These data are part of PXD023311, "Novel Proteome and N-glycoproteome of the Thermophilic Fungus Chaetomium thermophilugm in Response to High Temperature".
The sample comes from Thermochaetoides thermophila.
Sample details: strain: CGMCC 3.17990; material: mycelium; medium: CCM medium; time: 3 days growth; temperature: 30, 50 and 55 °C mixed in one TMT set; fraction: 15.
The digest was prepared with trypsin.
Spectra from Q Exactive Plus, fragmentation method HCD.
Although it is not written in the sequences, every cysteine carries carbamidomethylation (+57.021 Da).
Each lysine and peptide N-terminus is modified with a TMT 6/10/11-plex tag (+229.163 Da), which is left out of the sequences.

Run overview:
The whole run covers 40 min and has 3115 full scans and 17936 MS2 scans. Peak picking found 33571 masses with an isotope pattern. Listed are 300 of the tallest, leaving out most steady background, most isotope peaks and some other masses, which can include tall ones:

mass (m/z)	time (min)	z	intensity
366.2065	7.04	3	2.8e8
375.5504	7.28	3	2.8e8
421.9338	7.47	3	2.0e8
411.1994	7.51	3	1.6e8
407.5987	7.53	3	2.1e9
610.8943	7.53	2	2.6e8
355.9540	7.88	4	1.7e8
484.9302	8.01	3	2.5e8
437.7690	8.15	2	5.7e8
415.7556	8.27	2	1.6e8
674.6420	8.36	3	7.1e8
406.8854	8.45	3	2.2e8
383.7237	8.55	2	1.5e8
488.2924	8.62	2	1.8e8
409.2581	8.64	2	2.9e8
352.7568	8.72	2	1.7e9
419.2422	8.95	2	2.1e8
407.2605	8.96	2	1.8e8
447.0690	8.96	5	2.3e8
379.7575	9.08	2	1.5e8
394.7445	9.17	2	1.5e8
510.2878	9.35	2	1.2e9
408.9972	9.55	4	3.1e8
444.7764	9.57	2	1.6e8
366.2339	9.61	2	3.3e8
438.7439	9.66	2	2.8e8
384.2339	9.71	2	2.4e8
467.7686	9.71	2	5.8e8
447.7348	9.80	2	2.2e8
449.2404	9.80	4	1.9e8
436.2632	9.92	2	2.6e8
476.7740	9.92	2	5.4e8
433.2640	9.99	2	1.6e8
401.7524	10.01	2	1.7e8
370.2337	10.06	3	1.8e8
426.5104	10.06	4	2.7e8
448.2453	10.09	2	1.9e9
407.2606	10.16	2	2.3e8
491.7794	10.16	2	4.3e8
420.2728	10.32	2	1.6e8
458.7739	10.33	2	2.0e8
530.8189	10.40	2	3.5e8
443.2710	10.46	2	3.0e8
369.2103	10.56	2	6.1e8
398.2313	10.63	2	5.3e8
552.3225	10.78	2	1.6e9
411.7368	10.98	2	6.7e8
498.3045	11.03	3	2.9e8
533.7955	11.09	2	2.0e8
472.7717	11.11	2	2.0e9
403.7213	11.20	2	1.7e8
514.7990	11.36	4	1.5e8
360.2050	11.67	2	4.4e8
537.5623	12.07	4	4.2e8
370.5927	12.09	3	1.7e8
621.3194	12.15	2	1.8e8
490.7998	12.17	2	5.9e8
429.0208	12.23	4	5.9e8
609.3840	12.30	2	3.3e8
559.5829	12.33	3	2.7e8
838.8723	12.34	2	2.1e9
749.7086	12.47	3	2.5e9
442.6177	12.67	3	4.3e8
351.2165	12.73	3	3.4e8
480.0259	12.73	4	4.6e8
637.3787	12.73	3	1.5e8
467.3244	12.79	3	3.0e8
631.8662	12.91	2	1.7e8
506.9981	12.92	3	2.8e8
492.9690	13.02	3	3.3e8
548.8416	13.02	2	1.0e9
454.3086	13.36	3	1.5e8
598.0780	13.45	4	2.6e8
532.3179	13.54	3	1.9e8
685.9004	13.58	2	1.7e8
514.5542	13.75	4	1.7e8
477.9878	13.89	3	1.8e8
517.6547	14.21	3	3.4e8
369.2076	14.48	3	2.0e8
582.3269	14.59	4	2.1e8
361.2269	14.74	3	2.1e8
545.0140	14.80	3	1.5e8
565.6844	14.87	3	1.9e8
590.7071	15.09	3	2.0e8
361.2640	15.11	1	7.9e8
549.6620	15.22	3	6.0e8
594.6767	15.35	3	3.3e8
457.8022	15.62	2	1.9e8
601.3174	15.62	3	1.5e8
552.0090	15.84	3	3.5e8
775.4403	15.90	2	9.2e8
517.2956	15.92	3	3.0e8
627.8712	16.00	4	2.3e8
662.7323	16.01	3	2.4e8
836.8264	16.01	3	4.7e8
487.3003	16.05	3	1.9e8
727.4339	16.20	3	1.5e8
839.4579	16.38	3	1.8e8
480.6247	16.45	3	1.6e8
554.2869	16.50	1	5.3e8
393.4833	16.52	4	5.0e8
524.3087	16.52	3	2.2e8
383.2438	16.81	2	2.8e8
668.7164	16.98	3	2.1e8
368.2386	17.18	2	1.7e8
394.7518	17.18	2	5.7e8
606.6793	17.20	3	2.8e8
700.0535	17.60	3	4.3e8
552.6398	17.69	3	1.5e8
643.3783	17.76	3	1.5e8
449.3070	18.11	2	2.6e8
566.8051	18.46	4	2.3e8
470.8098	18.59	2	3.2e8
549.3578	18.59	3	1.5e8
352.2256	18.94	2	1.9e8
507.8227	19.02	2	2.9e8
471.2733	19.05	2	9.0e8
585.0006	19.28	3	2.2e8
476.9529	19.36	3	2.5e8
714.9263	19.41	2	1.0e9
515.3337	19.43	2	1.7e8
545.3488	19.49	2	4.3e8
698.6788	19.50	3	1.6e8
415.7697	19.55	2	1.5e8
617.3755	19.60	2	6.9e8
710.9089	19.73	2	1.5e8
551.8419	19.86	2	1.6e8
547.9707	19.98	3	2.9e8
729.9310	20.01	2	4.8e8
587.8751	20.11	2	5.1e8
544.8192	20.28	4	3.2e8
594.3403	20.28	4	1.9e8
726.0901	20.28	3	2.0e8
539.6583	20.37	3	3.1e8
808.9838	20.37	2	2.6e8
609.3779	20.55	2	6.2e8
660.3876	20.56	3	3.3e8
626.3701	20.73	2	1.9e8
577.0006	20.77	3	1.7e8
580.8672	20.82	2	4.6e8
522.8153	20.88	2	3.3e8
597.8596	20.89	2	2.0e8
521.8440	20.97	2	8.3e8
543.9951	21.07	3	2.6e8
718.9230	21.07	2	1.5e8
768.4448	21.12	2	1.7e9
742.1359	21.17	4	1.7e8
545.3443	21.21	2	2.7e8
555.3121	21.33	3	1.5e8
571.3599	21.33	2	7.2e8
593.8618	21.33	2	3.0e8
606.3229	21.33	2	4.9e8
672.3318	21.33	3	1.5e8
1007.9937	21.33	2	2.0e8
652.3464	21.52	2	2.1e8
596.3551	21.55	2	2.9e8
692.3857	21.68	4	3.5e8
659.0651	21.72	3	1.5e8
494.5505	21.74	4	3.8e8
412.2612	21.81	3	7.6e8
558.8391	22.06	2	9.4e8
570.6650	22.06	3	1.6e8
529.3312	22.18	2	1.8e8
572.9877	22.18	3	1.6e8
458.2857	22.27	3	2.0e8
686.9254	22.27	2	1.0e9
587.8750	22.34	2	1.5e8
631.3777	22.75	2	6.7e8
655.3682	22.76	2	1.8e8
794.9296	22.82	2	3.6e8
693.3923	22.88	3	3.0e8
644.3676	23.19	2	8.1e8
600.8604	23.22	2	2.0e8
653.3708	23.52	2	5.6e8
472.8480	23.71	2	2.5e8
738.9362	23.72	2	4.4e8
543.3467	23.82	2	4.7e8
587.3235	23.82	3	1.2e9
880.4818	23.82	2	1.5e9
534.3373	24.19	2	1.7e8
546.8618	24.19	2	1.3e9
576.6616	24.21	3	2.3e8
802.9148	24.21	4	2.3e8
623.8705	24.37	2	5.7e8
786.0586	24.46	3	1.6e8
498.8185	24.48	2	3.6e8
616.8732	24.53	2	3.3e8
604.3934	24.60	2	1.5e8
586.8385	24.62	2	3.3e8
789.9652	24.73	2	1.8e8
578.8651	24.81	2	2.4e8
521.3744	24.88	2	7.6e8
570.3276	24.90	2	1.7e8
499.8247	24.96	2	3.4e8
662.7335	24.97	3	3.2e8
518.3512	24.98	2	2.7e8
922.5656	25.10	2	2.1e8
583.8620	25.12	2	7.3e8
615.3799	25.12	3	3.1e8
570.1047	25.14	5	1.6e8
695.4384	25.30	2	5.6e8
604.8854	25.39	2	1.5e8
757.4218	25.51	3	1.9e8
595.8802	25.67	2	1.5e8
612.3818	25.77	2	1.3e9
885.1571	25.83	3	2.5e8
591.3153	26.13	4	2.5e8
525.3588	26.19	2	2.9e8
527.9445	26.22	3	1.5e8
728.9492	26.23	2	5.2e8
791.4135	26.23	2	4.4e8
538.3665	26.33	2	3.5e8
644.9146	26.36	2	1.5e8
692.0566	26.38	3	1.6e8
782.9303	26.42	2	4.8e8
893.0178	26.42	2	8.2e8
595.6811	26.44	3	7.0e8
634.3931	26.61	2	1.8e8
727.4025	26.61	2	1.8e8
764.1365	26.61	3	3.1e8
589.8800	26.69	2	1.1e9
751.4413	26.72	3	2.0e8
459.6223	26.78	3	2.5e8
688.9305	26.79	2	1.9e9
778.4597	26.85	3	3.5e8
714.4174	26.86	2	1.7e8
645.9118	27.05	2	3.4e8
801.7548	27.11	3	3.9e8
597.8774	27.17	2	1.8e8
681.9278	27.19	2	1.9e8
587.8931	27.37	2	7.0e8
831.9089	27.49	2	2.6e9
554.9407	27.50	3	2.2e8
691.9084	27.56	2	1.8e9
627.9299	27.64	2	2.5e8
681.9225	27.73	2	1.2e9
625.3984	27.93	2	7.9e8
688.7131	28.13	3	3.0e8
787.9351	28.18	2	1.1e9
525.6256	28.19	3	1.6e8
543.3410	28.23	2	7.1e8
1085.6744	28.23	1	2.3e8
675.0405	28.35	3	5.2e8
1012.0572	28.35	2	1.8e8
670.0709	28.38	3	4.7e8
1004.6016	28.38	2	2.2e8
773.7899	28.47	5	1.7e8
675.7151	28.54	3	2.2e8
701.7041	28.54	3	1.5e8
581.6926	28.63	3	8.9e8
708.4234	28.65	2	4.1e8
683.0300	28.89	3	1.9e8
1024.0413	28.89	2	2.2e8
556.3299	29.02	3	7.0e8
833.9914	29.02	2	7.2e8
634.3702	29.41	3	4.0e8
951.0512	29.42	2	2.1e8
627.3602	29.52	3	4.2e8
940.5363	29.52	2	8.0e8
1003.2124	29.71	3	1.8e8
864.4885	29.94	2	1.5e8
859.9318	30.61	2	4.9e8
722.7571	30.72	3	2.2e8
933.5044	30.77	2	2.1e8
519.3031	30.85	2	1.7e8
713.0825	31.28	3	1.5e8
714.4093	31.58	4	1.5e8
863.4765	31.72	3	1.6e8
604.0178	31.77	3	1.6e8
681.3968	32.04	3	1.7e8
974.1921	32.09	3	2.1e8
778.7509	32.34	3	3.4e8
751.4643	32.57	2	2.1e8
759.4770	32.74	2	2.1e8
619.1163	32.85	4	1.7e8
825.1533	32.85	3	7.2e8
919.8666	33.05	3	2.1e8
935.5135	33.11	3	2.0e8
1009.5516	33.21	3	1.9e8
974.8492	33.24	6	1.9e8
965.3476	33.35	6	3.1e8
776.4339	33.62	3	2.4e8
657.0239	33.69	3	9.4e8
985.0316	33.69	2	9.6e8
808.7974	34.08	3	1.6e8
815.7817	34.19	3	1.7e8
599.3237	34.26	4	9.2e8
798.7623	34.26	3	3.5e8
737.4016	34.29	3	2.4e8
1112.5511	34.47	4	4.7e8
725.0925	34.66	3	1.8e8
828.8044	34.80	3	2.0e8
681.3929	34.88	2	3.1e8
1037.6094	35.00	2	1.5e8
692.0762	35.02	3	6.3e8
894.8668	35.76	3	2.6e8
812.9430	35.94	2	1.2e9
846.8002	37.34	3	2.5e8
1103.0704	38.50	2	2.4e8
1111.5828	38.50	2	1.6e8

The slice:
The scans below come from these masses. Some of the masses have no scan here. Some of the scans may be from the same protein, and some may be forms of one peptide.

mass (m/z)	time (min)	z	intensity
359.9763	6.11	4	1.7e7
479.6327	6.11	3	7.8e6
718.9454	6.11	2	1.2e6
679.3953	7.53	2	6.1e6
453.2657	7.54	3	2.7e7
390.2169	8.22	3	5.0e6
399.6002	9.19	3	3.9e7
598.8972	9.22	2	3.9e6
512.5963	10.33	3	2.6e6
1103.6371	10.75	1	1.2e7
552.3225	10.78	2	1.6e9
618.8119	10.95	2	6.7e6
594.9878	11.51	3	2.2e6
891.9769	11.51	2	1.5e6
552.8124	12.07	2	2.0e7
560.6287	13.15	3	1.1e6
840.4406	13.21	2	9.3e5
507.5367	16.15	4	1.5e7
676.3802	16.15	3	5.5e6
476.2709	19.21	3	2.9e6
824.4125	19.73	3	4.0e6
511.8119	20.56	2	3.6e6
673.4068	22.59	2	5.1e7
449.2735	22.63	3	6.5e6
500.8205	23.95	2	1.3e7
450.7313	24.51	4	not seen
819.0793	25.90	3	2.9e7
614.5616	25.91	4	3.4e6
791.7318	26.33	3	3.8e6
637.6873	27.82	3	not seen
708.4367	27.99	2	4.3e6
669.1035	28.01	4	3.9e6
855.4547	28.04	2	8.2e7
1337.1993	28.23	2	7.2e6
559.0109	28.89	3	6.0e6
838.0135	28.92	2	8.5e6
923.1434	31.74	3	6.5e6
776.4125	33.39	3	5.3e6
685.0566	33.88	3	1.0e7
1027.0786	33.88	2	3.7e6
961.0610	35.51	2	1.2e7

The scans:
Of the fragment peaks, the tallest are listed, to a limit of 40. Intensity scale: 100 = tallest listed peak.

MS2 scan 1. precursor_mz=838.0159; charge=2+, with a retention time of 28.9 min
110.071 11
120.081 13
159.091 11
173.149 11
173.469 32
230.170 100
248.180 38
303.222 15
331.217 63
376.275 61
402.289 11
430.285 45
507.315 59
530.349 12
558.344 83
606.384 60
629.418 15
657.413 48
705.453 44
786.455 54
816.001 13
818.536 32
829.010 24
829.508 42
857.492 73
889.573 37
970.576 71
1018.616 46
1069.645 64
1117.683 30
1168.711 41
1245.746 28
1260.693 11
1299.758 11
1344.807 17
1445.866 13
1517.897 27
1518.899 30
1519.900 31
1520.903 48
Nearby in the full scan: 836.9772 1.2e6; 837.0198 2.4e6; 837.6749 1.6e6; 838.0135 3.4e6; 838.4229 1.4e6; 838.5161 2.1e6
Candidate: TVQVEALVVMK (confidence 99%)
Protein: Eukaryotic translation initiation factor 3 subunit H (CTHT_0031570, G0S4M8, Chaetomium thermophilum)
Peak annotations: y1 = 376.28; y2 = 507.32; y3 = 606.38; y4 = 705.45; y5 = 818.54; y6 = 889.57; y7 = 1018.62; y8 = 1117.68; y9 = 1245.75; y10 = 1344.81; b1 = 331.22; b2 = 430.29; b3 = 558.34; b4 = 657.41; b5 = 786.46; b6 = 857.49; b7 = 970.58; b8 = 1069.65; b9 = 1168.71; b10 = 1299.76; a1 = 303.22; a2 = 402.29; a3 = 530.35; a4 = 629.42; parent-H2O++ = 829.01; parent-NH3++ = 829.51; intact tag = 230.17

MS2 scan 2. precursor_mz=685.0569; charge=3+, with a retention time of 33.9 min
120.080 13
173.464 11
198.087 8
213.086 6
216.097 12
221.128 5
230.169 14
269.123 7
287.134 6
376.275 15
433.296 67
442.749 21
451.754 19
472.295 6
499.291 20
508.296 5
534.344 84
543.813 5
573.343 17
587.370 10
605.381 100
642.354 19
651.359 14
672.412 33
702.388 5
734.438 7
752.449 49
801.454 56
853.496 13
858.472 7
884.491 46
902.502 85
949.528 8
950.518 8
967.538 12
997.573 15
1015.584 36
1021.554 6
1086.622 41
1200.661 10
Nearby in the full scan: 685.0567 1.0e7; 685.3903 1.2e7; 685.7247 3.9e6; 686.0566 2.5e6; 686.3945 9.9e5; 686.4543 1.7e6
Candidate: LETVETLANTFATGK (confidence 99%)
Protein: WW domain-containing protein (CTHT_0053840, G0SBJ9, Chaetomium thermophilum)
Peak annotations: y1 = 376.28; y2 = 433.30; y3 = 534.34; y4 = 605.38; y5 = 752.45; y6 = 853.50; y7 = 967.54; b2 = 472.30; b3 = 573.34; b4 = 672.41; b5 = 801.45; b6 = 902.50; b7 = 1015.58; b8 = 1086.62; b9 = 1200.66; y4-H2O = 587.37; y5-H2O = 734.44; y7-H2O = 949.53; y7-NH3 = 950.52; y8-NH3 = 1021.55; b6-H2O = 884.49; b7-H2O = 997.57; internal NT-H2O = 198.09; internal NT = 216.10; internal ANT-H2O = 269.12; internal ANT = 287.13; imm. F = 120.08; intact tag = 230.17

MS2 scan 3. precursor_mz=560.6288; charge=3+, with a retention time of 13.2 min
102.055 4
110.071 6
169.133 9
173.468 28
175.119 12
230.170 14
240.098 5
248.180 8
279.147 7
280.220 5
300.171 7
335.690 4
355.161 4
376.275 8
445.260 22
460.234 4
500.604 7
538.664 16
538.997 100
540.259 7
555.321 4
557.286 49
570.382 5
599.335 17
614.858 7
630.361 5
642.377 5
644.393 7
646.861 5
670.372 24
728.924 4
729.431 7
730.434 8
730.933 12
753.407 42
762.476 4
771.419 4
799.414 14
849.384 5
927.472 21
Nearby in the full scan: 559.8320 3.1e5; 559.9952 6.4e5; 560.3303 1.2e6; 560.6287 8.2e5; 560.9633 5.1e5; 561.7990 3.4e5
Candidate: SQPGAEQPVPGPMR (confidence 99%)
Protein: Ser/thr protein phosphatase family-like protein (CTHT_0008110, G0RZY9, Chaetomium thermophilum)
Peak annotations: y1 = 175.12; y4 = 460.23; y5 = 557.29; y5++ = 279.15; y7 = 753.41; b2 = 445.26; b4 = 599.34; b5 = 670.37; b6 = 799.41; b7 = 927.47; y5-NH3 = 540.26; a5 = 642.38; a6 = 771.42; internal EQP = 355.16; imm. E = 102.06; intact tag = 230.17

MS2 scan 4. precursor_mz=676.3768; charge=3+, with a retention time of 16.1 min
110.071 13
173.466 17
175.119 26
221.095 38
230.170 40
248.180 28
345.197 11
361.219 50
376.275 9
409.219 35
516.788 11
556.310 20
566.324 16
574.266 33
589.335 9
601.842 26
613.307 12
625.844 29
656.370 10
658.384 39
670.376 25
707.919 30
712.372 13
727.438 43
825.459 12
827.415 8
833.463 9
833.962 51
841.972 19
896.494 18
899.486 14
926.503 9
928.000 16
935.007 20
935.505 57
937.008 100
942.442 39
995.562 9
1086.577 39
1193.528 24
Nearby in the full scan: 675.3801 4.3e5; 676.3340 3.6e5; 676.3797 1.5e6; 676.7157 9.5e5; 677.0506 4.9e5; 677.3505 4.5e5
Candidate: DNDKTVALVHDVSR (confidence 99%)
Protein: Eukaryotic translation initiation factor 3 subunit H (CTHT_0031570, G0S4M8, Chaetomium thermophilum)
Peak annotations: y1 = 175.12; y3 = 361.22; y5 = 613.31; y6 = 712.37; y7 = 825.46; y8 = 896.49; y9 = 995.56; y11++ = 727.44; y13++ = 841.97; b1 = 345.20; b3 = 574.27; b5++ = 516.79; b6++ = 566.32; b7++ = 601.84; b8++ = 658.38; b9++ = 707.92; b11++ = 833.96; y13-NH3++ = 833.46; parent-H2O+++ = 670.38; imm. H = 110.07; intact tag = 230.17

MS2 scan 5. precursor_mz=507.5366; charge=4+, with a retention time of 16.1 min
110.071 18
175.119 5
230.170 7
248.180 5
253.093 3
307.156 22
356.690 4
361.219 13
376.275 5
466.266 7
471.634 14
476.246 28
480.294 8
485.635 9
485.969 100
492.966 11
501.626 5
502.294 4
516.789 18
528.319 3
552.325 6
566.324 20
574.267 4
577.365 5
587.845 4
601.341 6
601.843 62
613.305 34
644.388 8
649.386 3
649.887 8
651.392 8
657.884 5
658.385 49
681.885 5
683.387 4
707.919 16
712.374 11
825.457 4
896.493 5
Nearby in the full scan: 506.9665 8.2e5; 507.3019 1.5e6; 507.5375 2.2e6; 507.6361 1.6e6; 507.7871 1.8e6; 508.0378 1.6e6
Same neutral mass as scan 4, at another charge and at about the same time. The peaks in common include that scan's b8++, b9++, y1, y3, y5, y6, y7 and y8.
Candidate: DNDKTVALVHDVSR (confidence 99%)
Protein: Eukaryotic translation initiation factor 3 subunit H (CTHT_0031570, G0S4M8, Chaetomium thermophilum)
Peak annotations: y1 = 175.12; y3 = 361.22; y4 = 476.25; y5 = 613.31; y5++ = 307.16; y6 = 712.37; y6++ = 356.69; y7 = 825.46; y8 = 896.49; b3 = 574.27; b4++ = 466.27; b5++ = 516.79; b6++ = 566.32; b7++ = 601.84; b8++ = 658.39; b9++ = 707.92; internal HD = 253.09; imm. H = 110.07; intact tag = 230.17

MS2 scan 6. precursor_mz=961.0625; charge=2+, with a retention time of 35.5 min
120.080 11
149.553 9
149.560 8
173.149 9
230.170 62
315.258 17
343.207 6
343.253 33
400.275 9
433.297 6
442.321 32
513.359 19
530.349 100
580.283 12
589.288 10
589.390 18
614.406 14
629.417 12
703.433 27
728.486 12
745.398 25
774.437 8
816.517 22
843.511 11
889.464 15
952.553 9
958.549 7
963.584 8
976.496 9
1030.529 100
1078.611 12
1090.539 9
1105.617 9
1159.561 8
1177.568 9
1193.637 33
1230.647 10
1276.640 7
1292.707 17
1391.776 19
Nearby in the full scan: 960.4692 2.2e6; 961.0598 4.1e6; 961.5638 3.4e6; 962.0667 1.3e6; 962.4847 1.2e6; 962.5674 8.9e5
Candidate: none found

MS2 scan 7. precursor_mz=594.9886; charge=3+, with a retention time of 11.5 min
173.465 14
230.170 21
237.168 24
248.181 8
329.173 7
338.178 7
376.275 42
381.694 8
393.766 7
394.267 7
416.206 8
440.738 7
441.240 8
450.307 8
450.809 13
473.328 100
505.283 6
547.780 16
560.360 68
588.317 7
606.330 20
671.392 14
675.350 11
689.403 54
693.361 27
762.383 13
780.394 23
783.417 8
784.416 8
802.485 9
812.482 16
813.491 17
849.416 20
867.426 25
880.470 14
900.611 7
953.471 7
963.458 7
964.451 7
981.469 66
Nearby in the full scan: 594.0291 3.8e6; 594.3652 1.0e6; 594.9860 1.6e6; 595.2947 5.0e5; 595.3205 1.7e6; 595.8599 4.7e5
Candidate: STSTSSSNLESPK (confidence 99%)
Protein: alanine--glyoxylate transaminase (CTHT_0002380, G0RZB6, Chaetomium thermophilum)
Peak annotations: y1 = 376.28; y2 = 473.33; y2++ = 237.17; y3 = 560.36; y4 = 689.40; y5 = 802.49; b3 = 505.28; b4 = 606.33; b5 = 693.36; b6 = 780.39; b7 = 867.43; b8 = 981.47; y4-H2O = 671.39; b4-H2O = 588.32; b5-H2O = 675.35; b6-H2O = 762.38; b7-H2O = 849.42; b8-H2O = 963.46; b8-NH3 = 964.45; a8 = 953.47; intact tag = 230.17

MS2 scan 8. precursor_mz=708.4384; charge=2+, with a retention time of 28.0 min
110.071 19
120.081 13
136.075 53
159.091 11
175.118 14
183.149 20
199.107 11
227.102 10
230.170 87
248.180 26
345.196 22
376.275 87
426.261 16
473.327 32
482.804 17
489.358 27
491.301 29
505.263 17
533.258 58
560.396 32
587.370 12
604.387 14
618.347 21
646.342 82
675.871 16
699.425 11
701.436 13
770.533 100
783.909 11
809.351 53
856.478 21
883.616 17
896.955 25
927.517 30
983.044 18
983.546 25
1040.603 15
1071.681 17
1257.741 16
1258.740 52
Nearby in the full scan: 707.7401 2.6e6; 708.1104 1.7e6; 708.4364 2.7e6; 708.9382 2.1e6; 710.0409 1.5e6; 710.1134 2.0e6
Candidate: N(deam)GMLPIAIK (confidence 99%)
Protein: 3-isopropylmalate dehydratase (CTHT_0030240, G0S3Q4, Chaetomium thermophilum)
Peak annotations: y1 = 376.28; y2 = 489.36; y3 = 560.40; y5 = 770.53; y6 = 883.62; y8 = 1071.68; b1 = 345.20; b3 = 533.26; b4 = 646.34; b6 = 856.48; b7 = 927.52; b8 = 1040.60; a3 = 505.26; a4 = 618.35; intact tag = 230.17

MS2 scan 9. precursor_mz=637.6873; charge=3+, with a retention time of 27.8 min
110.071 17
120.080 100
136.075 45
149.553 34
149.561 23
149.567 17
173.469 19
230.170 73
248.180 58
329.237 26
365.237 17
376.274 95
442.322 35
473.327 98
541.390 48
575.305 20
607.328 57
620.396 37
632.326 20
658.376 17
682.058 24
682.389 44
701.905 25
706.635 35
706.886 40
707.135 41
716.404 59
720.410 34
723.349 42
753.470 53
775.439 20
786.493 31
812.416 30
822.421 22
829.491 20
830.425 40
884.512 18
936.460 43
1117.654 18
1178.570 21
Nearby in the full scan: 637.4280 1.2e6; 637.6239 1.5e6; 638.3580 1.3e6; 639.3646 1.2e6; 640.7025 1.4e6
Candidate: VMDGPTYQGIFPK (confidence 98%)
Protein: WW domain-containing protein (CTHT_0053840, G0SBJ9, Chaetomium thermophilum)
Peak annotations: y1 = 376.27; y2 = 473.33; y3 = 620.40; b1 = 329.24; b3 = 575.31; b4 = 632.33; b6 = 830.43; b9 = 1178.57; b6-H2O = 812.42; imm. F = 120.08; imm. Y = 136.08; intact tag = 230.17

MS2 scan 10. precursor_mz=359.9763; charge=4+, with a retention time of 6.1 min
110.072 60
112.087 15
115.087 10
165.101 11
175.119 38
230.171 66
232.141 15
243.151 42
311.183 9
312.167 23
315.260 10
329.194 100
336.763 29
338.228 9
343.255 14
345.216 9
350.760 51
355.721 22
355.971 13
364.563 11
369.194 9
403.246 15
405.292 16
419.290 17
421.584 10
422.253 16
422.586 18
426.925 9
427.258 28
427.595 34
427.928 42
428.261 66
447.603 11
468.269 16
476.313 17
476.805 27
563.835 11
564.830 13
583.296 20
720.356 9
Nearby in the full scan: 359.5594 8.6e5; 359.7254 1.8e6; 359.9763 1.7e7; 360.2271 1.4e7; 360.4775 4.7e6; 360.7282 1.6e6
Candidate: LKHDRPGR (confidence 99%)
Protein: Peptidyl-prolyl cis-trans isomerase (CTHT_0055370, G0SBZ8, Chaetomium thermophilum)
Peak annotations: y1 = 175.12; y2 = 232.14; y3 = 329.19; y3++ = 165.10; y4++ = 243.15; y6++ = 369.19; b1 = 343.26; b2++ = 350.76; b3++ = 419.29; b4++ = 476.81; y3-H2O = 311.18; y3-NH3 = 312.17; y4-NH3 = 468.27; y5-NH3 = 583.30; y6-NH3 = 720.36; a1 = 315.26; parent-NH3++++ = 355.72; imm. H = 110.07; imm. R-NH3 = 112.09; intact tag = 230.17; parent-NH3++++ isotope = 355.97

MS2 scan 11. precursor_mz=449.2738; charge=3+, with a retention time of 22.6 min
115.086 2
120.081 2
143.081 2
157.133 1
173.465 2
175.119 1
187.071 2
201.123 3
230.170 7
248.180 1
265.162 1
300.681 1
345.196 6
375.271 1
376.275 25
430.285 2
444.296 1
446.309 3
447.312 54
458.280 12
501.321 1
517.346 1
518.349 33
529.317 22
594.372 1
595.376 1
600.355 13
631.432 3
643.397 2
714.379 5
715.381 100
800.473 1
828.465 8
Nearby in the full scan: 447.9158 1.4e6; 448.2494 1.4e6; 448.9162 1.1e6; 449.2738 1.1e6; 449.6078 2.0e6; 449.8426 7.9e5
Candidate: DIAADLAAK (confidence 99%)
Protein: Malate synthase (CTHT_0012510, G0S166, Chaetomium thermophilum)
Peak annotations: y1 = 376.28; y2 = 447.31; y3 = 518.35; y4 = 631.43; b1 = 345.20; b2 = 458.28; b3 = 529.32; b4 = 600.36; b5 = 715.38; b6 = 828.47; y6-NH3 = 800.47; a2 = 430.29; internal AA-CO = 115.09; internal AA = 143.08; internal AD = 187.07; intact tag = 230.17

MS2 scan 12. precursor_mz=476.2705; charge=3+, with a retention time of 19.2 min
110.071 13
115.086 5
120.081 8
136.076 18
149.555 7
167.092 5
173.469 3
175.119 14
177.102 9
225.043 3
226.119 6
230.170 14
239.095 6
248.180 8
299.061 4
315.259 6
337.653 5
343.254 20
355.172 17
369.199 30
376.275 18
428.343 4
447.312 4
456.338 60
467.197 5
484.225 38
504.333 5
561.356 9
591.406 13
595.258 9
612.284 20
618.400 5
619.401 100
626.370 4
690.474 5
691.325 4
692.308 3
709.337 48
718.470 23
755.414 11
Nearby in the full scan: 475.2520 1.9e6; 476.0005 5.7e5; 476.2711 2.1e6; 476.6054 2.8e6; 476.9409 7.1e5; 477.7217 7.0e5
Candidate: LLYVPQN(deam)GHR (confidence 99%)
Protein: WW domain-containing protein (CTHT_0053840, G0SBJ9, Chaetomium thermophilum)
Peak annotations: y1 = 175.12; y3 = 369.20; y4 = 484.23; y5 = 612.28; y6 = 709.34; y6++ = 355.17; b1 = 343.25; b2 = 456.34; b3 = 619.40; b4 = 718.47; y4-NH3 = 467.20; y5-NH3 = 595.26; y6-NH3 = 692.31; a1 = 315.26; a2 = 428.34; a3 = 591.41; a4 = 690.47; internal PQ = 226.12; imm. H = 110.07; imm. Y = 136.08; intact tag = 230.17

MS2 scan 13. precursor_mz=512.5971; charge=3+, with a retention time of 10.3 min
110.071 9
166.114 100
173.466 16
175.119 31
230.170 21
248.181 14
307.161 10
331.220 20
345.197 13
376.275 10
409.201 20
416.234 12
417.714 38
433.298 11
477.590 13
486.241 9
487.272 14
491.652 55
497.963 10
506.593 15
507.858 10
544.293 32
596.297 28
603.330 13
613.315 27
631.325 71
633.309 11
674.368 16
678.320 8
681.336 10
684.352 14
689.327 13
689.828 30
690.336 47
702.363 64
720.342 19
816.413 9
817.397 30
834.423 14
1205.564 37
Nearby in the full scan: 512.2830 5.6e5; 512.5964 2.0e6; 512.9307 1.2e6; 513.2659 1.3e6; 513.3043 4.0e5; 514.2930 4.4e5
Candidate: DAAGSAPSFGDRR (confidence 99%)
Protein: Delta-aminolevulinic acid dehydratase (CTHT_0051940, G0SDI8, Chaetomium thermophilum)
Peak annotations: y1 = 175.12; y2 = 331.22; y2++ = 166.11; y7 = 834.42; y7++ = 417.71; y12++ = 596.30; b1 = 345.20; b2 = 416.23; b3 = 487.27; b4 = 544.29; b5 = 631.33; b6 = 702.36; b11 = 1205.56; b12++ = 681.34; y4-NH3 = 486.24; y5-NH3 = 633.31; y6-NH3 = 720.34; y7-H2O = 816.41; y7-NH3 = 817.40; y7-NH3++ = 409.20; b5-H2O = 613.32; b6-H2O = 684.35; a5 = 603.33; a6 = 674.37; parent-H2O+++ = 506.59; intact tag = 230.17

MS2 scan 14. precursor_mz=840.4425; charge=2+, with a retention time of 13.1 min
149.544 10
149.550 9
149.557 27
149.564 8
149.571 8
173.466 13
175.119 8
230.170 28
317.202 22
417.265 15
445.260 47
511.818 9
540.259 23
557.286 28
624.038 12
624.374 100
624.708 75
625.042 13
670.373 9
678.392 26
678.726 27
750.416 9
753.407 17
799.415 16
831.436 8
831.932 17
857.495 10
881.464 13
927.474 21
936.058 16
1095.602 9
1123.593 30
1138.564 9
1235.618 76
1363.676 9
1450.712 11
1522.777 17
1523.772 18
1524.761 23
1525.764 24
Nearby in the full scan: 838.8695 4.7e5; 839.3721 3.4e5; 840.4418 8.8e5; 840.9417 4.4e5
Same neutral mass as scan 3, at another charge and at about the same time. The peaks in common include scan 3's b2, b5, b6, b7, y1, y5 and y7.
Candidate: SQPGAEQPVPGPMR (confidence 99%)
Protein: Ser/thr protein phosphatase family-like protein (CTHT_0008110, G0RZY9, Chaetomium thermophilum)
Peak annotations: y1 = 175.12; y5 = 557.29; y7 = 753.41; y8 = 881.46; y11 = 1138.56; y12 = 1235.62; y13 = 1363.68; b1 = 317.20; b2 = 445.26; b5 = 670.37; b6 = 799.42; b7 = 927.47; b9 = 1123.59; y5-NH3 = 540.26; a2 = 417.27; a9 = 1095.60; parent-H2O++ = 831.44; parent-NH3++ = 831.93; intact tag = 230.17

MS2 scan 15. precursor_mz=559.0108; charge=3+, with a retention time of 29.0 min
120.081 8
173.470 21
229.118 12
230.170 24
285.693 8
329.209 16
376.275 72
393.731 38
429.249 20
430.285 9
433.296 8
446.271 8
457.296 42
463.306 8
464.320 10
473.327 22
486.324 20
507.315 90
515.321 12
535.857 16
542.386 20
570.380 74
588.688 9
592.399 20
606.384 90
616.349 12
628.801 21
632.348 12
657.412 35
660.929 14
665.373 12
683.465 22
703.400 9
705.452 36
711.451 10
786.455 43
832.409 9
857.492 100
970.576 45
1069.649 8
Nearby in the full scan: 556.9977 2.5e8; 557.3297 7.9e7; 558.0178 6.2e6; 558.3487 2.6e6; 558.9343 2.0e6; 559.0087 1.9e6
The same neutral mass as scan 1, at another charge and at about the same time. Shared peaks include that scan's b5, b6, b7, b8, y1, y2, y3 and y4.
Candidate: TVQVEALVVMK (confidence 99%)
Protein: Eukaryotic translation initiation factor 3 subunit H (CTHT_0031570, G0S4M8, Chaetomium thermophilum)
Peak annotations: y1 = 376.28; y2 = 507.32; y3 = 606.38; y4 = 705.45; b2 = 430.29; b4 = 657.41; b5 = 786.46; b6 = 857.49; b7 = 970.58; b8 = 1069.65; internal VE = 229.12; intact tag = 230.17

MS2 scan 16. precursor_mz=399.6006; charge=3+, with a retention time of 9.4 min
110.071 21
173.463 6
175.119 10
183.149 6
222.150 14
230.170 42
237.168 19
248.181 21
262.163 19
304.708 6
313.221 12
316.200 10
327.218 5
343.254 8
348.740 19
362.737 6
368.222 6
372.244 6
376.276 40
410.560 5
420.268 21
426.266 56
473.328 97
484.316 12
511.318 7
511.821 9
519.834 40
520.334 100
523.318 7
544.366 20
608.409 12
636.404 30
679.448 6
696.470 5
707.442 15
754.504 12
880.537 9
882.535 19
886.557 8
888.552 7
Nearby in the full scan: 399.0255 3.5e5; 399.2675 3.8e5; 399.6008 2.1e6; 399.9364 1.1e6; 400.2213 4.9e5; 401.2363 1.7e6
Candidate: GRPLAPK (confidence 98%)
Protein: 3-isopropylmalate dehydratase (CTHT_0030240, G0S3Q4, Chaetomium thermophilum)
Peak annotations: y1 = 376.28; y2 = 473.33; y2++ = 237.17; y3 = 544.37; y5 = 754.50; b2++ = 222.15; b4++ = 327.22; b5++ = 362.74; b2-NH3 = 426.27; b3-NH3 = 523.32; b3-NH3++ = 262.16; b4-NH3 = 636.40; b5-NH3 = 707.44; intact tag = 230.17

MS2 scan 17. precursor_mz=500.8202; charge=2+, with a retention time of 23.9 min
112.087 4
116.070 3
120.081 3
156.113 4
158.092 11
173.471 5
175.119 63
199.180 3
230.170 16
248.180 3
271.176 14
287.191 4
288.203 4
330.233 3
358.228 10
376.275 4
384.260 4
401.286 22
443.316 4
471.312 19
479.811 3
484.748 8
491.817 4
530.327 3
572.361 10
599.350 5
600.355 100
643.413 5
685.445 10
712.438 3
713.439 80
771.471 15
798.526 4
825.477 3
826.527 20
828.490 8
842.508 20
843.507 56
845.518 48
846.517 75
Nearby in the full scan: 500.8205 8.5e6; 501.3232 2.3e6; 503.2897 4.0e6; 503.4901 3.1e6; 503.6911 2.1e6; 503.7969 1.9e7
Candidate: GALELLR (confidence 99%)
Protein: Galactokinase (CTHT_0031320, G0S4K4, Chaetomium thermophilum)
Peak annotations: y1 = 175.12; y2 = 288.20; y3 = 401.29; y4 = 530.33; y5 = 643.41; b1 = 287.19; b2 = 358.23; b3 = 471.31; b4 = 600.36; b5 = 713.44; b6 = 826.53; y1-NH3 = 158.09; y2-NH3 = 271.18; y3-NH3 = 384.26; a2 = 330.23; a3 = 443.32; a4 = 572.36; a5 = 685.45; a6 = 798.53; parent-H2O++ = 491.82; imm. R-NH3 = 112.09; intact tag = 230.17

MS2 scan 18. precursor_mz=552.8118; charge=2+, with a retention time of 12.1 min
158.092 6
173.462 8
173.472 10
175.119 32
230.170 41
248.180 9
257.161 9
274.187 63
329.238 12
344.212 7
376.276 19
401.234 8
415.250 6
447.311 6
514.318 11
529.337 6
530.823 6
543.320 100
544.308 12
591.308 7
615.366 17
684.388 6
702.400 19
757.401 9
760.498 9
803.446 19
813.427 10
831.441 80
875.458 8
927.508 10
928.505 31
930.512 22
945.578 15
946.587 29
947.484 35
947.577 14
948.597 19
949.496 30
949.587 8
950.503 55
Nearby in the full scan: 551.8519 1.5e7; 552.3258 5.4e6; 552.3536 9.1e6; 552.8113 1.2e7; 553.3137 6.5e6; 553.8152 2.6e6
Candidate: GNLTSQ(deam)VR (confidence 99%)
Protein: Peptidyl-prolyl cis-trans isomerase (CTHT_0055370, G0SBZ8, Chaetomium thermophilum)
Peak annotations: y1 = 175.12; y2 = 274.19; y5 = 591.31; b2 = 401.23; b3 = 514.32; b4 = 615.37; b5 = 702.40; b6 = 831.44; b7 = 930.51; y1-NH3 = 158.09; y2-NH3 = 257.16; b5-H2O = 684.39; b6-H2O = 813.43; a6 = 803.45; intact tag = 230.17

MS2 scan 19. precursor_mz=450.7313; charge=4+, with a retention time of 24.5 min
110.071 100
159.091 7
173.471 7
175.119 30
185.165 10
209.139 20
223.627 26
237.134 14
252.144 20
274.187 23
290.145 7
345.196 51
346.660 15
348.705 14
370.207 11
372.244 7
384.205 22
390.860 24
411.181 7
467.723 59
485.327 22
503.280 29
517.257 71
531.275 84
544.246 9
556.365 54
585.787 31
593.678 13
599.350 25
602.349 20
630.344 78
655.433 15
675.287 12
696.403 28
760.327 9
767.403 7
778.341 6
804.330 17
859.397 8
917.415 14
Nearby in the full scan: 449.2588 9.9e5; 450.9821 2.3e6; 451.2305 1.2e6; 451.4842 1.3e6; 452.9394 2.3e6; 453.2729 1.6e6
Candidate: DWVHVLEMDRDR (confidence 99%)
Protein: Transcription initiation factor TFIID subunit 4 (CTHT_0006710, G0RYH5, Chaetomium thermophilum)
Peak annotations: y1 = 175.12; y2 = 290.15; y3++ = 223.63; y5++ = 346.66; y6++ = 411.18; y7++ = 467.72; y8++ = 517.26; y9++ = 585.79; y9+++ = 390.86; b1 = 345.20; b2 = 531.28; b3 = 630.34; b4 = 767.40; b4++ = 384.21; y4-NH3 = 544.25; y5-NH3 = 675.29; y6-NH3 = 804.33; y7-NH3 = 917.42; a2 = 503.28; a3 = 602.35; internal VH-CO = 209.14; internal VH = 237.13; imm. H = 110.07; imm. W = 159.09

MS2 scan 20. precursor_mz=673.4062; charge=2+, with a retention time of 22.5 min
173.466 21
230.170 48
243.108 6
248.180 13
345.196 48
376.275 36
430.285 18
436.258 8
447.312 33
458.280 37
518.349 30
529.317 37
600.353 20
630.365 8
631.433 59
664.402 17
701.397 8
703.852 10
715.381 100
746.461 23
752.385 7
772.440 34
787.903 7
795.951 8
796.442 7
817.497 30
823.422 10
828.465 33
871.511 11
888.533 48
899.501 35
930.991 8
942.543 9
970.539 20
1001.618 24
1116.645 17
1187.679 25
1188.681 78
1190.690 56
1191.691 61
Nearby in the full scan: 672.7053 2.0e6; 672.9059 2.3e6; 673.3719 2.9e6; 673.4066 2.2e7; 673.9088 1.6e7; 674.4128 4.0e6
Same neutral mass as scan 11, in a different charge state and at about the same time. Shared peaks include that scan's b3, b4, b5, b6, y1, y2, y3 and y4.
Candidate: DIAADLAAK (confidence 99%)
Protein: Malate synthase (CTHT_0012510, G0S166, Chaetomium thermophilum)
Peak annotations: y1 = 376.28; y2 = 447.31; y3 = 518.35; y4 = 631.43; y5 = 746.46; y6 = 817.50; y7 = 888.53; y8 = 1001.62; b1 = 345.20; b2 = 458.28; b3 = 529.32; b4 = 600.35; b5 = 715.38; b6 = 828.47; b7 = 899.50; b8 = 970.54; y7-NH3 = 871.51; y7-NH3++ = 436.26; a2 = 430.29; a8 = 942.54; parent-H2O++ = 664.40; intact tag = 230.17

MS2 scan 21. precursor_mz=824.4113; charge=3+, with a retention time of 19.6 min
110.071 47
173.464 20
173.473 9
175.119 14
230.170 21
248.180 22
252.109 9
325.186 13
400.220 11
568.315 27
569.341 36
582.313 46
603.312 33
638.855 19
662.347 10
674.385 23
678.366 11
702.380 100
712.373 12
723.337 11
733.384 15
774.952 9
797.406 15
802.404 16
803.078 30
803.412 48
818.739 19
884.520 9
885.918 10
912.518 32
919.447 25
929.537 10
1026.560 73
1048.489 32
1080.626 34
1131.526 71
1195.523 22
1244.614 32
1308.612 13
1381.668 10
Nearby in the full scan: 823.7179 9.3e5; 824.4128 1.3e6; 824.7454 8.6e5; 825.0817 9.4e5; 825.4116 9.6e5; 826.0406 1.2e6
Candidate: GVGCVPINHLM(ox)EDAATAEVSR (confidence 99%)
Protein: Malate synthase (CTHT_0012510, G0S166, Chaetomium thermophilum)
Peak annotations: y1 = 175.12; y6 = 662.35; y7 = 733.38; y9 = 919.45; y10 = 1048.49; y11 = 1195.52; y12 = 1308.61; y13++ = 723.34; b4 = 603.31; b5 = 702.38; b7 = 912.52; b8 = 1026.56; b9++ = 582.31; b10++ = 638.86; b11++ = 712.37; y11-CH4SO = 1131.53; y12-CH4SO = 1244.61; y13-CH4SO = 1381.67; a5 = 674.39; a7 = 884.52; parent-CH4SO+++ = 803.08; parent-NH3+++ = 818.74; internal NH = 252.11; internal PIN = 325.19; imm. H = 110.07; intact tag = 230.17; parent-CH4SO+++ isotope = 803.41

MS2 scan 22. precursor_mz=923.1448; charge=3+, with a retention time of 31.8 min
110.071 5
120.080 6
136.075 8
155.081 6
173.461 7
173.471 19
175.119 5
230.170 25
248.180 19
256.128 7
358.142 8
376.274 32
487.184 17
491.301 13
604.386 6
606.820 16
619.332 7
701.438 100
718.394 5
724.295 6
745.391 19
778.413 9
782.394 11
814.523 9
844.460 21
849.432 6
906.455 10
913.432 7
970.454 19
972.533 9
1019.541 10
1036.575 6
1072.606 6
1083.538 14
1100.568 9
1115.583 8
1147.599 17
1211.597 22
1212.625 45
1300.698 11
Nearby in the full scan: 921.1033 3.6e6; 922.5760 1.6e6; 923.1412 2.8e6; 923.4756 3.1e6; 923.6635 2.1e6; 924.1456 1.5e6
Candidate: M(ox)LEYMGLQPGTPMEEIPIDK via the M+1 peak (confidence 99%)
Protein: 3-isopropylmalate dehydratase (CTHT_0030240, G0S3Q4, Chaetomium thermophilum)
Peak annotations: y1 = 376.27; y2 = 491.30; y3 = 604.39; y4 = 701.44; y5 = 814.52; y7 = 1072.61; y9 = 1300.70; y12++ = 778.41; b3 = 619.33; b4 = 782.39; b5 = 913.43; b6 = 970.45; b7 = 1083.54; b8 = 1211.60; b4-CH4SO = 718.39; b5-CH4SO = 849.43; b6-CH4SO = 906.46; b7-CH4SO = 1019.54; b8-CH4SO = 1147.60; internal PG = 155.08; internal PGT = 256.13; internal PME = 358.14; internal PMEE = 487.18; imm. Y = 136.08; intact tag = 230.17

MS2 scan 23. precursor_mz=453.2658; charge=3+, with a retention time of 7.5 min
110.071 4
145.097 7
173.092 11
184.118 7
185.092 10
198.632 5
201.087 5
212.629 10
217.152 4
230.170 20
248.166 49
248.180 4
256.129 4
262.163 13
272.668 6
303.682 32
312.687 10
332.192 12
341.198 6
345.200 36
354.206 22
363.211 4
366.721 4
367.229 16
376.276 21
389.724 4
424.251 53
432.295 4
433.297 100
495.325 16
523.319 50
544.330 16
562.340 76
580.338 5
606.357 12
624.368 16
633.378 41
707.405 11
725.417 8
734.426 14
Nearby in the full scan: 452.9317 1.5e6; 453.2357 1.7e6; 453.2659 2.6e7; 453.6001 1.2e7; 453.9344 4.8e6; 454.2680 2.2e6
Candidate: HGVTTAEGK (confidence 99%)
Protein: Malate synthase (CTHT_0012510, G0S166, Chaetomium thermophilum)
Peak annotations: y1 = 376.28; y2 = 433.30; y2++ = 217.15; y3 = 562.34; y4 = 633.38; y5 = 734.43; b1 = 367.23; b1++ = 184.12; b2 = 424.25; b2++ = 212.63; b3 = 523.32; b3++ = 262.16; b4 = 624.37; b4++ = 312.69; b5 = 725.42; b5++ = 363.21; y3-H2O = 544.33; y3-H2O++ = 272.67; b4-H2O = 606.36; b4-H2O++ = 303.68; b5-H2O = 707.41; b5-H2O++ = 354.21; b6-H2O++ = 389.72; a3 = 495.33; internal TA-CO = 145.10; internal TA = 173.09; internal AE = 201.09; imm. H = 110.07; intact tag = 230.17

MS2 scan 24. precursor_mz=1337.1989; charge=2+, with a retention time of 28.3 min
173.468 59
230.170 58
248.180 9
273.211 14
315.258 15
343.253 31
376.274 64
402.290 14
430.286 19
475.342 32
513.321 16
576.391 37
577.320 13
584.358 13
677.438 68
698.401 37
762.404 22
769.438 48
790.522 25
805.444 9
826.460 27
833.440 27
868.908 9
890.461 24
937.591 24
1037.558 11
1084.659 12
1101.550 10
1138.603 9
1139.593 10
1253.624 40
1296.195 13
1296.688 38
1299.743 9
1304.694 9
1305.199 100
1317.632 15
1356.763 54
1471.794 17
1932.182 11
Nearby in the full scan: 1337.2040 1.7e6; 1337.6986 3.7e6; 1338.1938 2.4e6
Candidate: LSM(ox)ANAGPNTN(deam)GSQFFITTVK (confidence 90%)
Protein: Peptidyl-prolyl cis-trans isomerase (CTHT_0055370, G0SBZ8, Chaetomium thermophilum)
Peak annotations: y1 = 376.27; y2 = 475.34; y3 = 576.39; y4 = 677.44; y5 = 790.52; y6 = 937.59; y7 = 1084.66; y9 = 1299.74; y10 = 1356.76; y11 = 1471.79; b1 = 343.25; b2 = 430.29; b3 = 577.32; b5 = 762.40; b6 = 833.44; b7 = 890.46; b9 = 1101.55; b11 = 1317.63; b3-CH4SO = 513.32; b4-CH4SO = 584.36; b5-CH4SO = 698.40; b6-CH4SO = 769.44; b7-CH4SO = 826.46; b9-CH4SO = 1037.56; b10-CH4SO = 1138.60; b11-CH4SO = 1253.62; a1 = 315.26; a2 = 402.29; a6 = 805.44; parent-CH4SO++ = 1305.20; intact tag = 230.17

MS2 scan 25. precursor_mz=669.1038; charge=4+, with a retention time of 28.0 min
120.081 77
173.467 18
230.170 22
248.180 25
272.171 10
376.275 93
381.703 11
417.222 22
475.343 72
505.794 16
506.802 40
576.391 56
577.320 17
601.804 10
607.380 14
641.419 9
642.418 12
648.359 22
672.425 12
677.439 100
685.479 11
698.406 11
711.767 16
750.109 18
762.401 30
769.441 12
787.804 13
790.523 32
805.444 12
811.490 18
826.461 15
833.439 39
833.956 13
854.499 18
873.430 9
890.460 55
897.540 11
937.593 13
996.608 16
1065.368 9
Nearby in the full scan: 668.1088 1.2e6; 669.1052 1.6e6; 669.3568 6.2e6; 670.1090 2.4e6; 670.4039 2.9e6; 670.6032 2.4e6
The same neutral mass as scan 24, at another charge and at about the same time. The peaks in common include scan 24's b6, b7, y1, y2, y3, y4, y5 and y6.
Candidate: LSM(ox)ANAGPNTN(deam)GSQFFITTVK (confidence 80%)
Protein: Peptidyl-prolyl cis-trans isomerase (CTHT_0055370, G0SBZ8, Chaetomium thermophilum), if the peptide is right
Peak annotations: y1 = 376.28; y2 = 475.34; y3 = 576.39; y4 = 677.44; y5 = 790.52; y6 = 937.59; b3 = 577.32; b4 = 648.36; b5 = 762.40; b6 = 833.44; b7 = 890.46; b5-CH4SO = 698.41; b6-CH4SO = 769.44; b7-CH4SO = 826.46; b7-NH3 = 873.43; a6 = 805.44; imm. F = 120.08; intact tag = 230.17

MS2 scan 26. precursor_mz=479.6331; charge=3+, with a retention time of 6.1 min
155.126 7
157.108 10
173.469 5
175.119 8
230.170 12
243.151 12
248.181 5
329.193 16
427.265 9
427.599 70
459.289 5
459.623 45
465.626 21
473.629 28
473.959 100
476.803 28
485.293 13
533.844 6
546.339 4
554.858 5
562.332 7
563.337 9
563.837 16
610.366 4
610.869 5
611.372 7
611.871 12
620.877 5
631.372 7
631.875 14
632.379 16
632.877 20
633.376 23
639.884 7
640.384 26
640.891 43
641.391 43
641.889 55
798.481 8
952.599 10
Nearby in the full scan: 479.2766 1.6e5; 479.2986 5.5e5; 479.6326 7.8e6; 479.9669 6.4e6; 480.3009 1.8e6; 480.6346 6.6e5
The same neutral mass as scan 10, in a different charge state and at about the same time. The peaks in common include scan 10's b4++, y1, y3 and y4++.
Candidate: LKHDRPGR (confidence 90%)
Protein: Peptidyl-prolyl cis-trans isomerase (CTHT_0055370, G0SBZ8, Chaetomium thermophilum)
Peak annotations: y1 = 175.12; y3 = 329.19; y4 = 485.29; y4++ = 243.15; b4 = 952.60; b4++ = 476.80; b5++ = 554.86; y1-H2O = 157.11; b5-NH3++ = 546.34; parent-H2O+++ = 473.63; parent-NH3+++ = 473.96; intact tag = 230.17

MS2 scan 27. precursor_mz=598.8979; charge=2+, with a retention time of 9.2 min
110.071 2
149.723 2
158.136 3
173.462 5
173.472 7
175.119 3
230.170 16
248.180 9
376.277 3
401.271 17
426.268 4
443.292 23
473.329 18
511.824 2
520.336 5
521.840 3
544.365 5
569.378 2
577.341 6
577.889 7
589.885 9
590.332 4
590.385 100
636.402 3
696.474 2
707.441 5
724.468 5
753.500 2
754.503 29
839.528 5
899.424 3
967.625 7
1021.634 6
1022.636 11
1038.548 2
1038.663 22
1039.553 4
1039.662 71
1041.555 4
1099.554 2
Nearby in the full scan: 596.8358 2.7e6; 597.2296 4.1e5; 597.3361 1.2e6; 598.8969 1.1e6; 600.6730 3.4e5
Same neutral mass as scan 16, in a different charge state and at about the same time. Recurring here: scan 16's y1, y2, y3 and y5.
Candidate: GRPLAPK (confidence 99%)
Protein: 3-isopropylmalate dehydratase (CTHT_0030240, G0S3Q4, Chaetomium thermophilum)
Peak annotations: y1 = 376.28; y2 = 473.33; y3 = 544.37; y5 = 754.50; b2 = 443.29; b5 = 724.47; b2-NH3 = 426.27; b4-NH3 = 636.40; b5-NH3 = 707.44; a5 = 696.47; parent-H2O++ = 589.89; parent-NH3++ = 590.39; intact tag = 230.17

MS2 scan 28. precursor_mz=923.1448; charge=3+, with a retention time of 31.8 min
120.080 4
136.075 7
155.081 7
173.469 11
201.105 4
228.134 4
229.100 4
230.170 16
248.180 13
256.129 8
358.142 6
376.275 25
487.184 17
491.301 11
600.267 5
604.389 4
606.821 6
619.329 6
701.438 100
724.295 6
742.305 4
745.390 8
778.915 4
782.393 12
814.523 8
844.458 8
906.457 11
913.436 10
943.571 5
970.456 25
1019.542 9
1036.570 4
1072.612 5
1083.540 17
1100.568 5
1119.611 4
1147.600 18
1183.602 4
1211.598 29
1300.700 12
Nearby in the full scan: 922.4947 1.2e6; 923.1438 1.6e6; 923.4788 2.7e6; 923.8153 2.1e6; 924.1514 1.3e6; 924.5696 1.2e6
Candidate: M(ox)LEYMGLQPGTPMEEIPIDK via the M+1 peak (confidence 99%)
Protein: 3-isopropylmalate dehydratase (CTHT_0030240, G0S3Q4, Chaetomium thermophilum)
Peak annotations: y1 = 376.28; y2 = 491.30; y3 = 604.39; y4 = 701.44; y5 = 814.52; y6 = 943.57; y7 = 1072.61; y9 = 1300.70; b3 = 619.33; b4 = 782.39; b5 = 913.44; b6 = 970.46; b7 = 1083.54; b8 = 1211.60; b6-CH4SO = 906.46; b7-CH4SO = 1019.54; b8-CH4SO = 1147.60; a8 = 1183.60; internal PG = 155.08; internal PM-CO = 201.11; internal PM = 229.10; internal PGT = 256.13; internal PME = 358.14; internal PMEE = 487.18; internal PMEEI = 600.27; imm. Y = 136.08; intact tag = 230.17

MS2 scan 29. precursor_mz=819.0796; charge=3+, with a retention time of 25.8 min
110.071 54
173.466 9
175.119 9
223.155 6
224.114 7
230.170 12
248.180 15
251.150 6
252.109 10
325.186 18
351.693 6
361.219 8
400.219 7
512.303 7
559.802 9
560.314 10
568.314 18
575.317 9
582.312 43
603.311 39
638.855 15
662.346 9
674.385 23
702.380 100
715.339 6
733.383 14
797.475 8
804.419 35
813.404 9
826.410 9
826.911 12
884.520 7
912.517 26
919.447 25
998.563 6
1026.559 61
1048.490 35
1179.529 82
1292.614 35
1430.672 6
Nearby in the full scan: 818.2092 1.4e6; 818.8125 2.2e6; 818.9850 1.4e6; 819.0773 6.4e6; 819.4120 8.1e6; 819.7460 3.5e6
Relative to scan 21, this peptide measures about 16.00 Da lighter. The peaks in common include that scan's b8, b9++, b10++, y1, y6, y7, y9 and y10. Shifted by that mass, divided by the ion's charge: that scan's y11 to 1179.53, y12 to 1292.61, y13++ to 715.34.
Candidate: GVGCVPINHLMEDAATAEVSR (confidence 99%)
Protein: Malate synthase (CTHT_0012510, G0S166, Chaetomium thermophilum)
Peak annotations: y1 = 175.12; y3 = 361.22; y6 = 662.35; y7 = 733.38; y8 = 804.42; y9 = 919.45; y10 = 1048.49; y11 = 1179.53; y12 = 1292.61; y13++ = 715.34; b4 = 603.31; b5 = 702.38; b7 = 912.52; b8 = 1026.56; b9++ = 582.31; b10++ = 638.86; b13++ = 826.41; a4 = 575.32; a5 = 674.39; a7 = 884.52; a8 = 998.56; parent-NH3+++ = 813.40; internal HL-CO = 223.16; internal NH-CO = 224.11; internal HL = 251.15; internal NH = 252.11; internal PIN = 325.19; imm. H = 110.07; intact tag = 230.17; b13++ isotope = 826.91

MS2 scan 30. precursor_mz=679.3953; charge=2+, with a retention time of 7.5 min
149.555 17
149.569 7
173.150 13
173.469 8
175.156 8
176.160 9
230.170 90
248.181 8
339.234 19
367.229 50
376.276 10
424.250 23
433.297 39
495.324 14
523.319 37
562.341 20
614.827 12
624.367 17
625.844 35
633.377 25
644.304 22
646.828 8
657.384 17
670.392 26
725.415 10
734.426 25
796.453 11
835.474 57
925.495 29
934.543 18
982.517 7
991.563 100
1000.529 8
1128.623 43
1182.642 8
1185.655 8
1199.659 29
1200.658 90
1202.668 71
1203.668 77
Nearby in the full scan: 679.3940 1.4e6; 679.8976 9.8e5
Same neutral mass as scan 23, in a different charge state and at about the same time. The peaks in common include scan 23's b3, b4, b5, y1, y2, y3, y4 and y5.
Candidate: HGVTTAEGK (confidence 99%)
Protein: Malate synthase (CTHT_0012510, G0S166, Chaetomium thermophilum)
Peak annotations: y1 = 376.28; y2 = 433.30; y3 = 562.34; y4 = 633.38; y5 = 734.43; y6 = 835.47; y7 = 934.54; y8 = 991.56; b1 = 367.23; b2 = 424.25; b3 = 523.32; b4 = 624.37; b5 = 725.42; b6 = 796.45; b7 = 925.50; b8 = 982.52; a1 = 339.23; a3 = 495.32; parent-H2O++ = 670.39; intact tag = 230.17

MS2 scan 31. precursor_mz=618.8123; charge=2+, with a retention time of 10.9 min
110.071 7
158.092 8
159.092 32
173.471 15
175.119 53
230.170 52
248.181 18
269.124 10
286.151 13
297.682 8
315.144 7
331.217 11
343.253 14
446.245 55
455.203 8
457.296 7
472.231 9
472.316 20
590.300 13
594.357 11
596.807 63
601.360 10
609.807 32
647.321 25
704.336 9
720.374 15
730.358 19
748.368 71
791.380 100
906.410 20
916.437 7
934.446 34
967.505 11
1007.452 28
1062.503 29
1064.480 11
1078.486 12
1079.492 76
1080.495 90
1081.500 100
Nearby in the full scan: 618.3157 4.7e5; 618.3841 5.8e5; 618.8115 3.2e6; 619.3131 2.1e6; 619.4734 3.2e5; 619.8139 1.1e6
Candidate: TDGSGTWQR (confidence 99%)
Protein: Cellular morphogenesis protein (CTHT_0003490, G0RZM5, Chaetomium thermophilum)
Peak annotations: y1 = 175.12; y7 = 791.38; y8 = 906.41; b1 = 331.22; b2 = 446.25; b4 = 590.30; b5 = 647.32; b6 = 748.37; b7 = 934.45; b8 = 1062.50; y1-NH3 = 158.09; y2-NH3 = 286.15; y3-NH3 = 472.23; b6-H2O = 730.36; b7-H2O = 916.44; a6 = 720.37; parent-H2O++ = 609.81; internal WQ = 315.14; imm. W = 159.09; intact tag = 230.17

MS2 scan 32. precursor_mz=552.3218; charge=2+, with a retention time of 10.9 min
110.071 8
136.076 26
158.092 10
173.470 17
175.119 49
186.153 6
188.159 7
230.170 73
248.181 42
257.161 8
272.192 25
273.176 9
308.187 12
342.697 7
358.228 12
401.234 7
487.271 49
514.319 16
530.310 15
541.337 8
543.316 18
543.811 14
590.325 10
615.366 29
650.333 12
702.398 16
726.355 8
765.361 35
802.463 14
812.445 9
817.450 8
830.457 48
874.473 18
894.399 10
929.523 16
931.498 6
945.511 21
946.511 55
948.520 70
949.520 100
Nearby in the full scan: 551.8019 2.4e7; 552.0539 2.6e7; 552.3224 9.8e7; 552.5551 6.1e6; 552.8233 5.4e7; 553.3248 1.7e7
Relative to scan 18, this peptide measures about 0.98 Da lighter. Recurring here: that scan's b2, b3, b4, b5 and y1. Moved by the same mass: scan 18's b6 to 830.46, b7 to 929.52, y5 to 590.33.
Candidate: GNLTSQVR (confidence 99%)
Protein: Peptidyl-prolyl cis-trans isomerase (CTHT_0055370, G0SBZ8, Chaetomium thermophilum)
Peak annotations: y1 = 175.12; y5 = 590.33; y7 = 817.45; b2 = 401.23; b3 = 514.32; b4 = 615.37; b5 = 702.40; b6 = 830.46; b7 = 929.52; y1-NH3 = 158.09; y2-NH3 = 257.16; b6-H2O = 812.45; a6 = 802.46; parent-H2O++ = 543.32; parent-NH3++ = 543.81; intact tag = 230.17

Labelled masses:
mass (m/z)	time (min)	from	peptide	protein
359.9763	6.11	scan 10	LKHDRPGR	Peptidyl-prolyl cis-trans isomerase (G0SBZ8)
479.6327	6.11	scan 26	LKHDRPGR	Peptidyl-prolyl cis-trans isomerase (G0SBZ8)
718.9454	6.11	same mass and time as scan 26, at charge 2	LKHDRPGR	Peptidyl-prolyl cis-trans isomerase (G0SBZ8)
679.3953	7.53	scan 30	HGVTTAEGK	Malate synthase (G0S166)
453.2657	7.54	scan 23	HGVTTAEGK	Malate synthase (G0S166)
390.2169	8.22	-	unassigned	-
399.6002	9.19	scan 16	GRPLAPK	3-isopropylmalate dehydratase (G0S3Q4)
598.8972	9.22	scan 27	GRPLAPK	3-isopropylmalate dehydratase (G0S3Q4)
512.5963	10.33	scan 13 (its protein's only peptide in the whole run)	DAAGSAPSFGDRR	Delta-aminolevulinic acid dehydratase (G0SDI8) (rests on one peptide)
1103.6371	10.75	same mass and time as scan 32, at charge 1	GNLTSQVR	Peptidyl-prolyl cis-trans isomerase (G0SBZ8)
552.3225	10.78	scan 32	GNLTSQVR	Peptidyl-prolyl cis-trans isomerase (G0SBZ8)
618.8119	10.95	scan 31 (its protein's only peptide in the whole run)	TDGSGTWQR	Cellular morphogenesis protein (G0RZM5) (rests on one peptide)
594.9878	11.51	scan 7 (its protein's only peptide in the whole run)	STSTSSSNLESPK	alanine--glyoxylate transaminase (G0RZB6) (rests on one peptide)
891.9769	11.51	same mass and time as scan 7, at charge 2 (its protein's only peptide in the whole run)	STSTSSSNLESPK	alanine--glyoxylate transaminase (G0RZB6) (rests on one peptide)
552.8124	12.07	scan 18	GNLTSQ(deam)VR	Peptidyl-prolyl cis-trans isomerase (G0SBZ8)
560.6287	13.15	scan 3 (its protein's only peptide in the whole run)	SQPGAEQPVPGPMR	Ser/thr protein phosphatase family-like protein (G0RZY9) (rests on one peptide)
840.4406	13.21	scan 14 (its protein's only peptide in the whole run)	SQPGAEQPVPGPMR	Ser/thr protein phosphatase family-like protein (G0RZY9) (rests on one peptide)
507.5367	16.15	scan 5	DNDKTVALVHDVSR	Eukaryotic translation initiation factor 3 subunit H (G0S4M8)
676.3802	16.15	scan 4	DNDKTVALVHDVSR	Eukaryotic translation initiation factor 3 subunit H (G0S4M8)
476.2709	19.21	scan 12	LLYVPQN(deam)GHR	WW domain-containing protein (G0SBJ9)
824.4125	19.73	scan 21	GVGCVPINHLM(ox)EDAATAEVSR	Malate synthase (G0S166)
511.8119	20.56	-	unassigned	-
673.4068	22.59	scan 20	DIAADLAAK	Malate synthase (G0S166)
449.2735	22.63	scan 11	DIAADLAAK	Malate synthase (G0S166)
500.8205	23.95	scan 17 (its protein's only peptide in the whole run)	GALELLR	Galactokinase (G0S4K4) (rests on one peptide)
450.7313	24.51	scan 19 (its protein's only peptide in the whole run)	DWVHVLEMDRDR	Transcription initiation factor TFIID subunit 4 (G0RYH5) (rests on one peptide)
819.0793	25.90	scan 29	GVGCVPINHLMEDAATAEVSR	Malate synthase (G0S166)
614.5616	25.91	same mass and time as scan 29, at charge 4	GVGCVPINHLMEDAATAEVSR	Malate synthase (G0S166)
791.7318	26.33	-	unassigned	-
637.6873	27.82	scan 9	VMDGPTYQGIFPK	WW domain-containing protein (G0SBJ9)
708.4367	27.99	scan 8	N(deam)GMLPIAIK	3-isopropylmalate dehydratase (G0S3Q4)
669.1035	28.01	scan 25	LSM(ox)ANAGPNTN(deam)GSQFFITTVK (uncertain)	Peptidyl-prolyl cis-trans isomerase (G0SBZ8), if the peptide is right
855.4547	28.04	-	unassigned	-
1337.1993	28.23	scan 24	LSM(ox)ANAGPNTN(deam)GSQFFITTVK	Peptidyl-prolyl cis-trans isomerase (G0SBZ8)
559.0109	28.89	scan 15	TVQVEALVVMK	Eukaryotic translation initiation factor 3 subunit H (G0S4M8)
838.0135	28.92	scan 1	TVQVEALVVMK	Eukaryotic translation initiation factor 3 subunit H (G0S4M8)
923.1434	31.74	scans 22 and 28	M(ox)LEYMGLQPGTPMEEIPIDK via the M+1 peak	3-isopropylmalate dehydratase (G0S3Q4)
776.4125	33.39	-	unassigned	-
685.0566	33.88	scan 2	LETVETLANTFATGK	WW domain-containing protein (G0SBJ9)
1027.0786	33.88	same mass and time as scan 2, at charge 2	LETVETLANTFATGK	WW domain-containing protein (G0SBJ9)
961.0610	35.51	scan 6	unassigned	-

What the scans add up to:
- Scans 1, 4, 5 and 15: 2 peptides of Eukaryotic translation initiation factor 3 subunit H (CTHT_0031570, G0S4M8, Chaetomium thermophilum). These scans cover residues 214-224 and 332-345 of its 561 residues.
- Scans 2, 9 and 12: 3 peptides of WW domain-containing protein (CTHT_0053840, G0SBJ9, Chaetomium thermophilum). These scans cover residues 977-989, 1013-1027 and 1171-1180 of its 1278 residues.
- Scans 8, 16, 22, 27 and 28: 3 peptides of 3-isopropylmalate dehydratase (CTHT_0030240, G0S3Q4, Chaetomium thermophilum). These scans cover residues 257-263, 335-354 and 659-667 of its 783 residues.
- Scans 10, 18, 24, 26 and 32: 3 peptides of Peptidyl-prolyl cis-trans isomerase (CTHT_0055370, G0SBZ8, Chaetomium thermophilum). These scans cover residues 68-75 and 151-179 of its 230 residues. Scan 25 may belong here too.
- Scans 11, 20, 21, 23, 29 and 30: 3 peptides of Malate synthase (CTHT_0012510, G0S166, Chaetomium thermophilum). These scans cover residues 437-457, 466-474 and 487-495 of its 542 residues.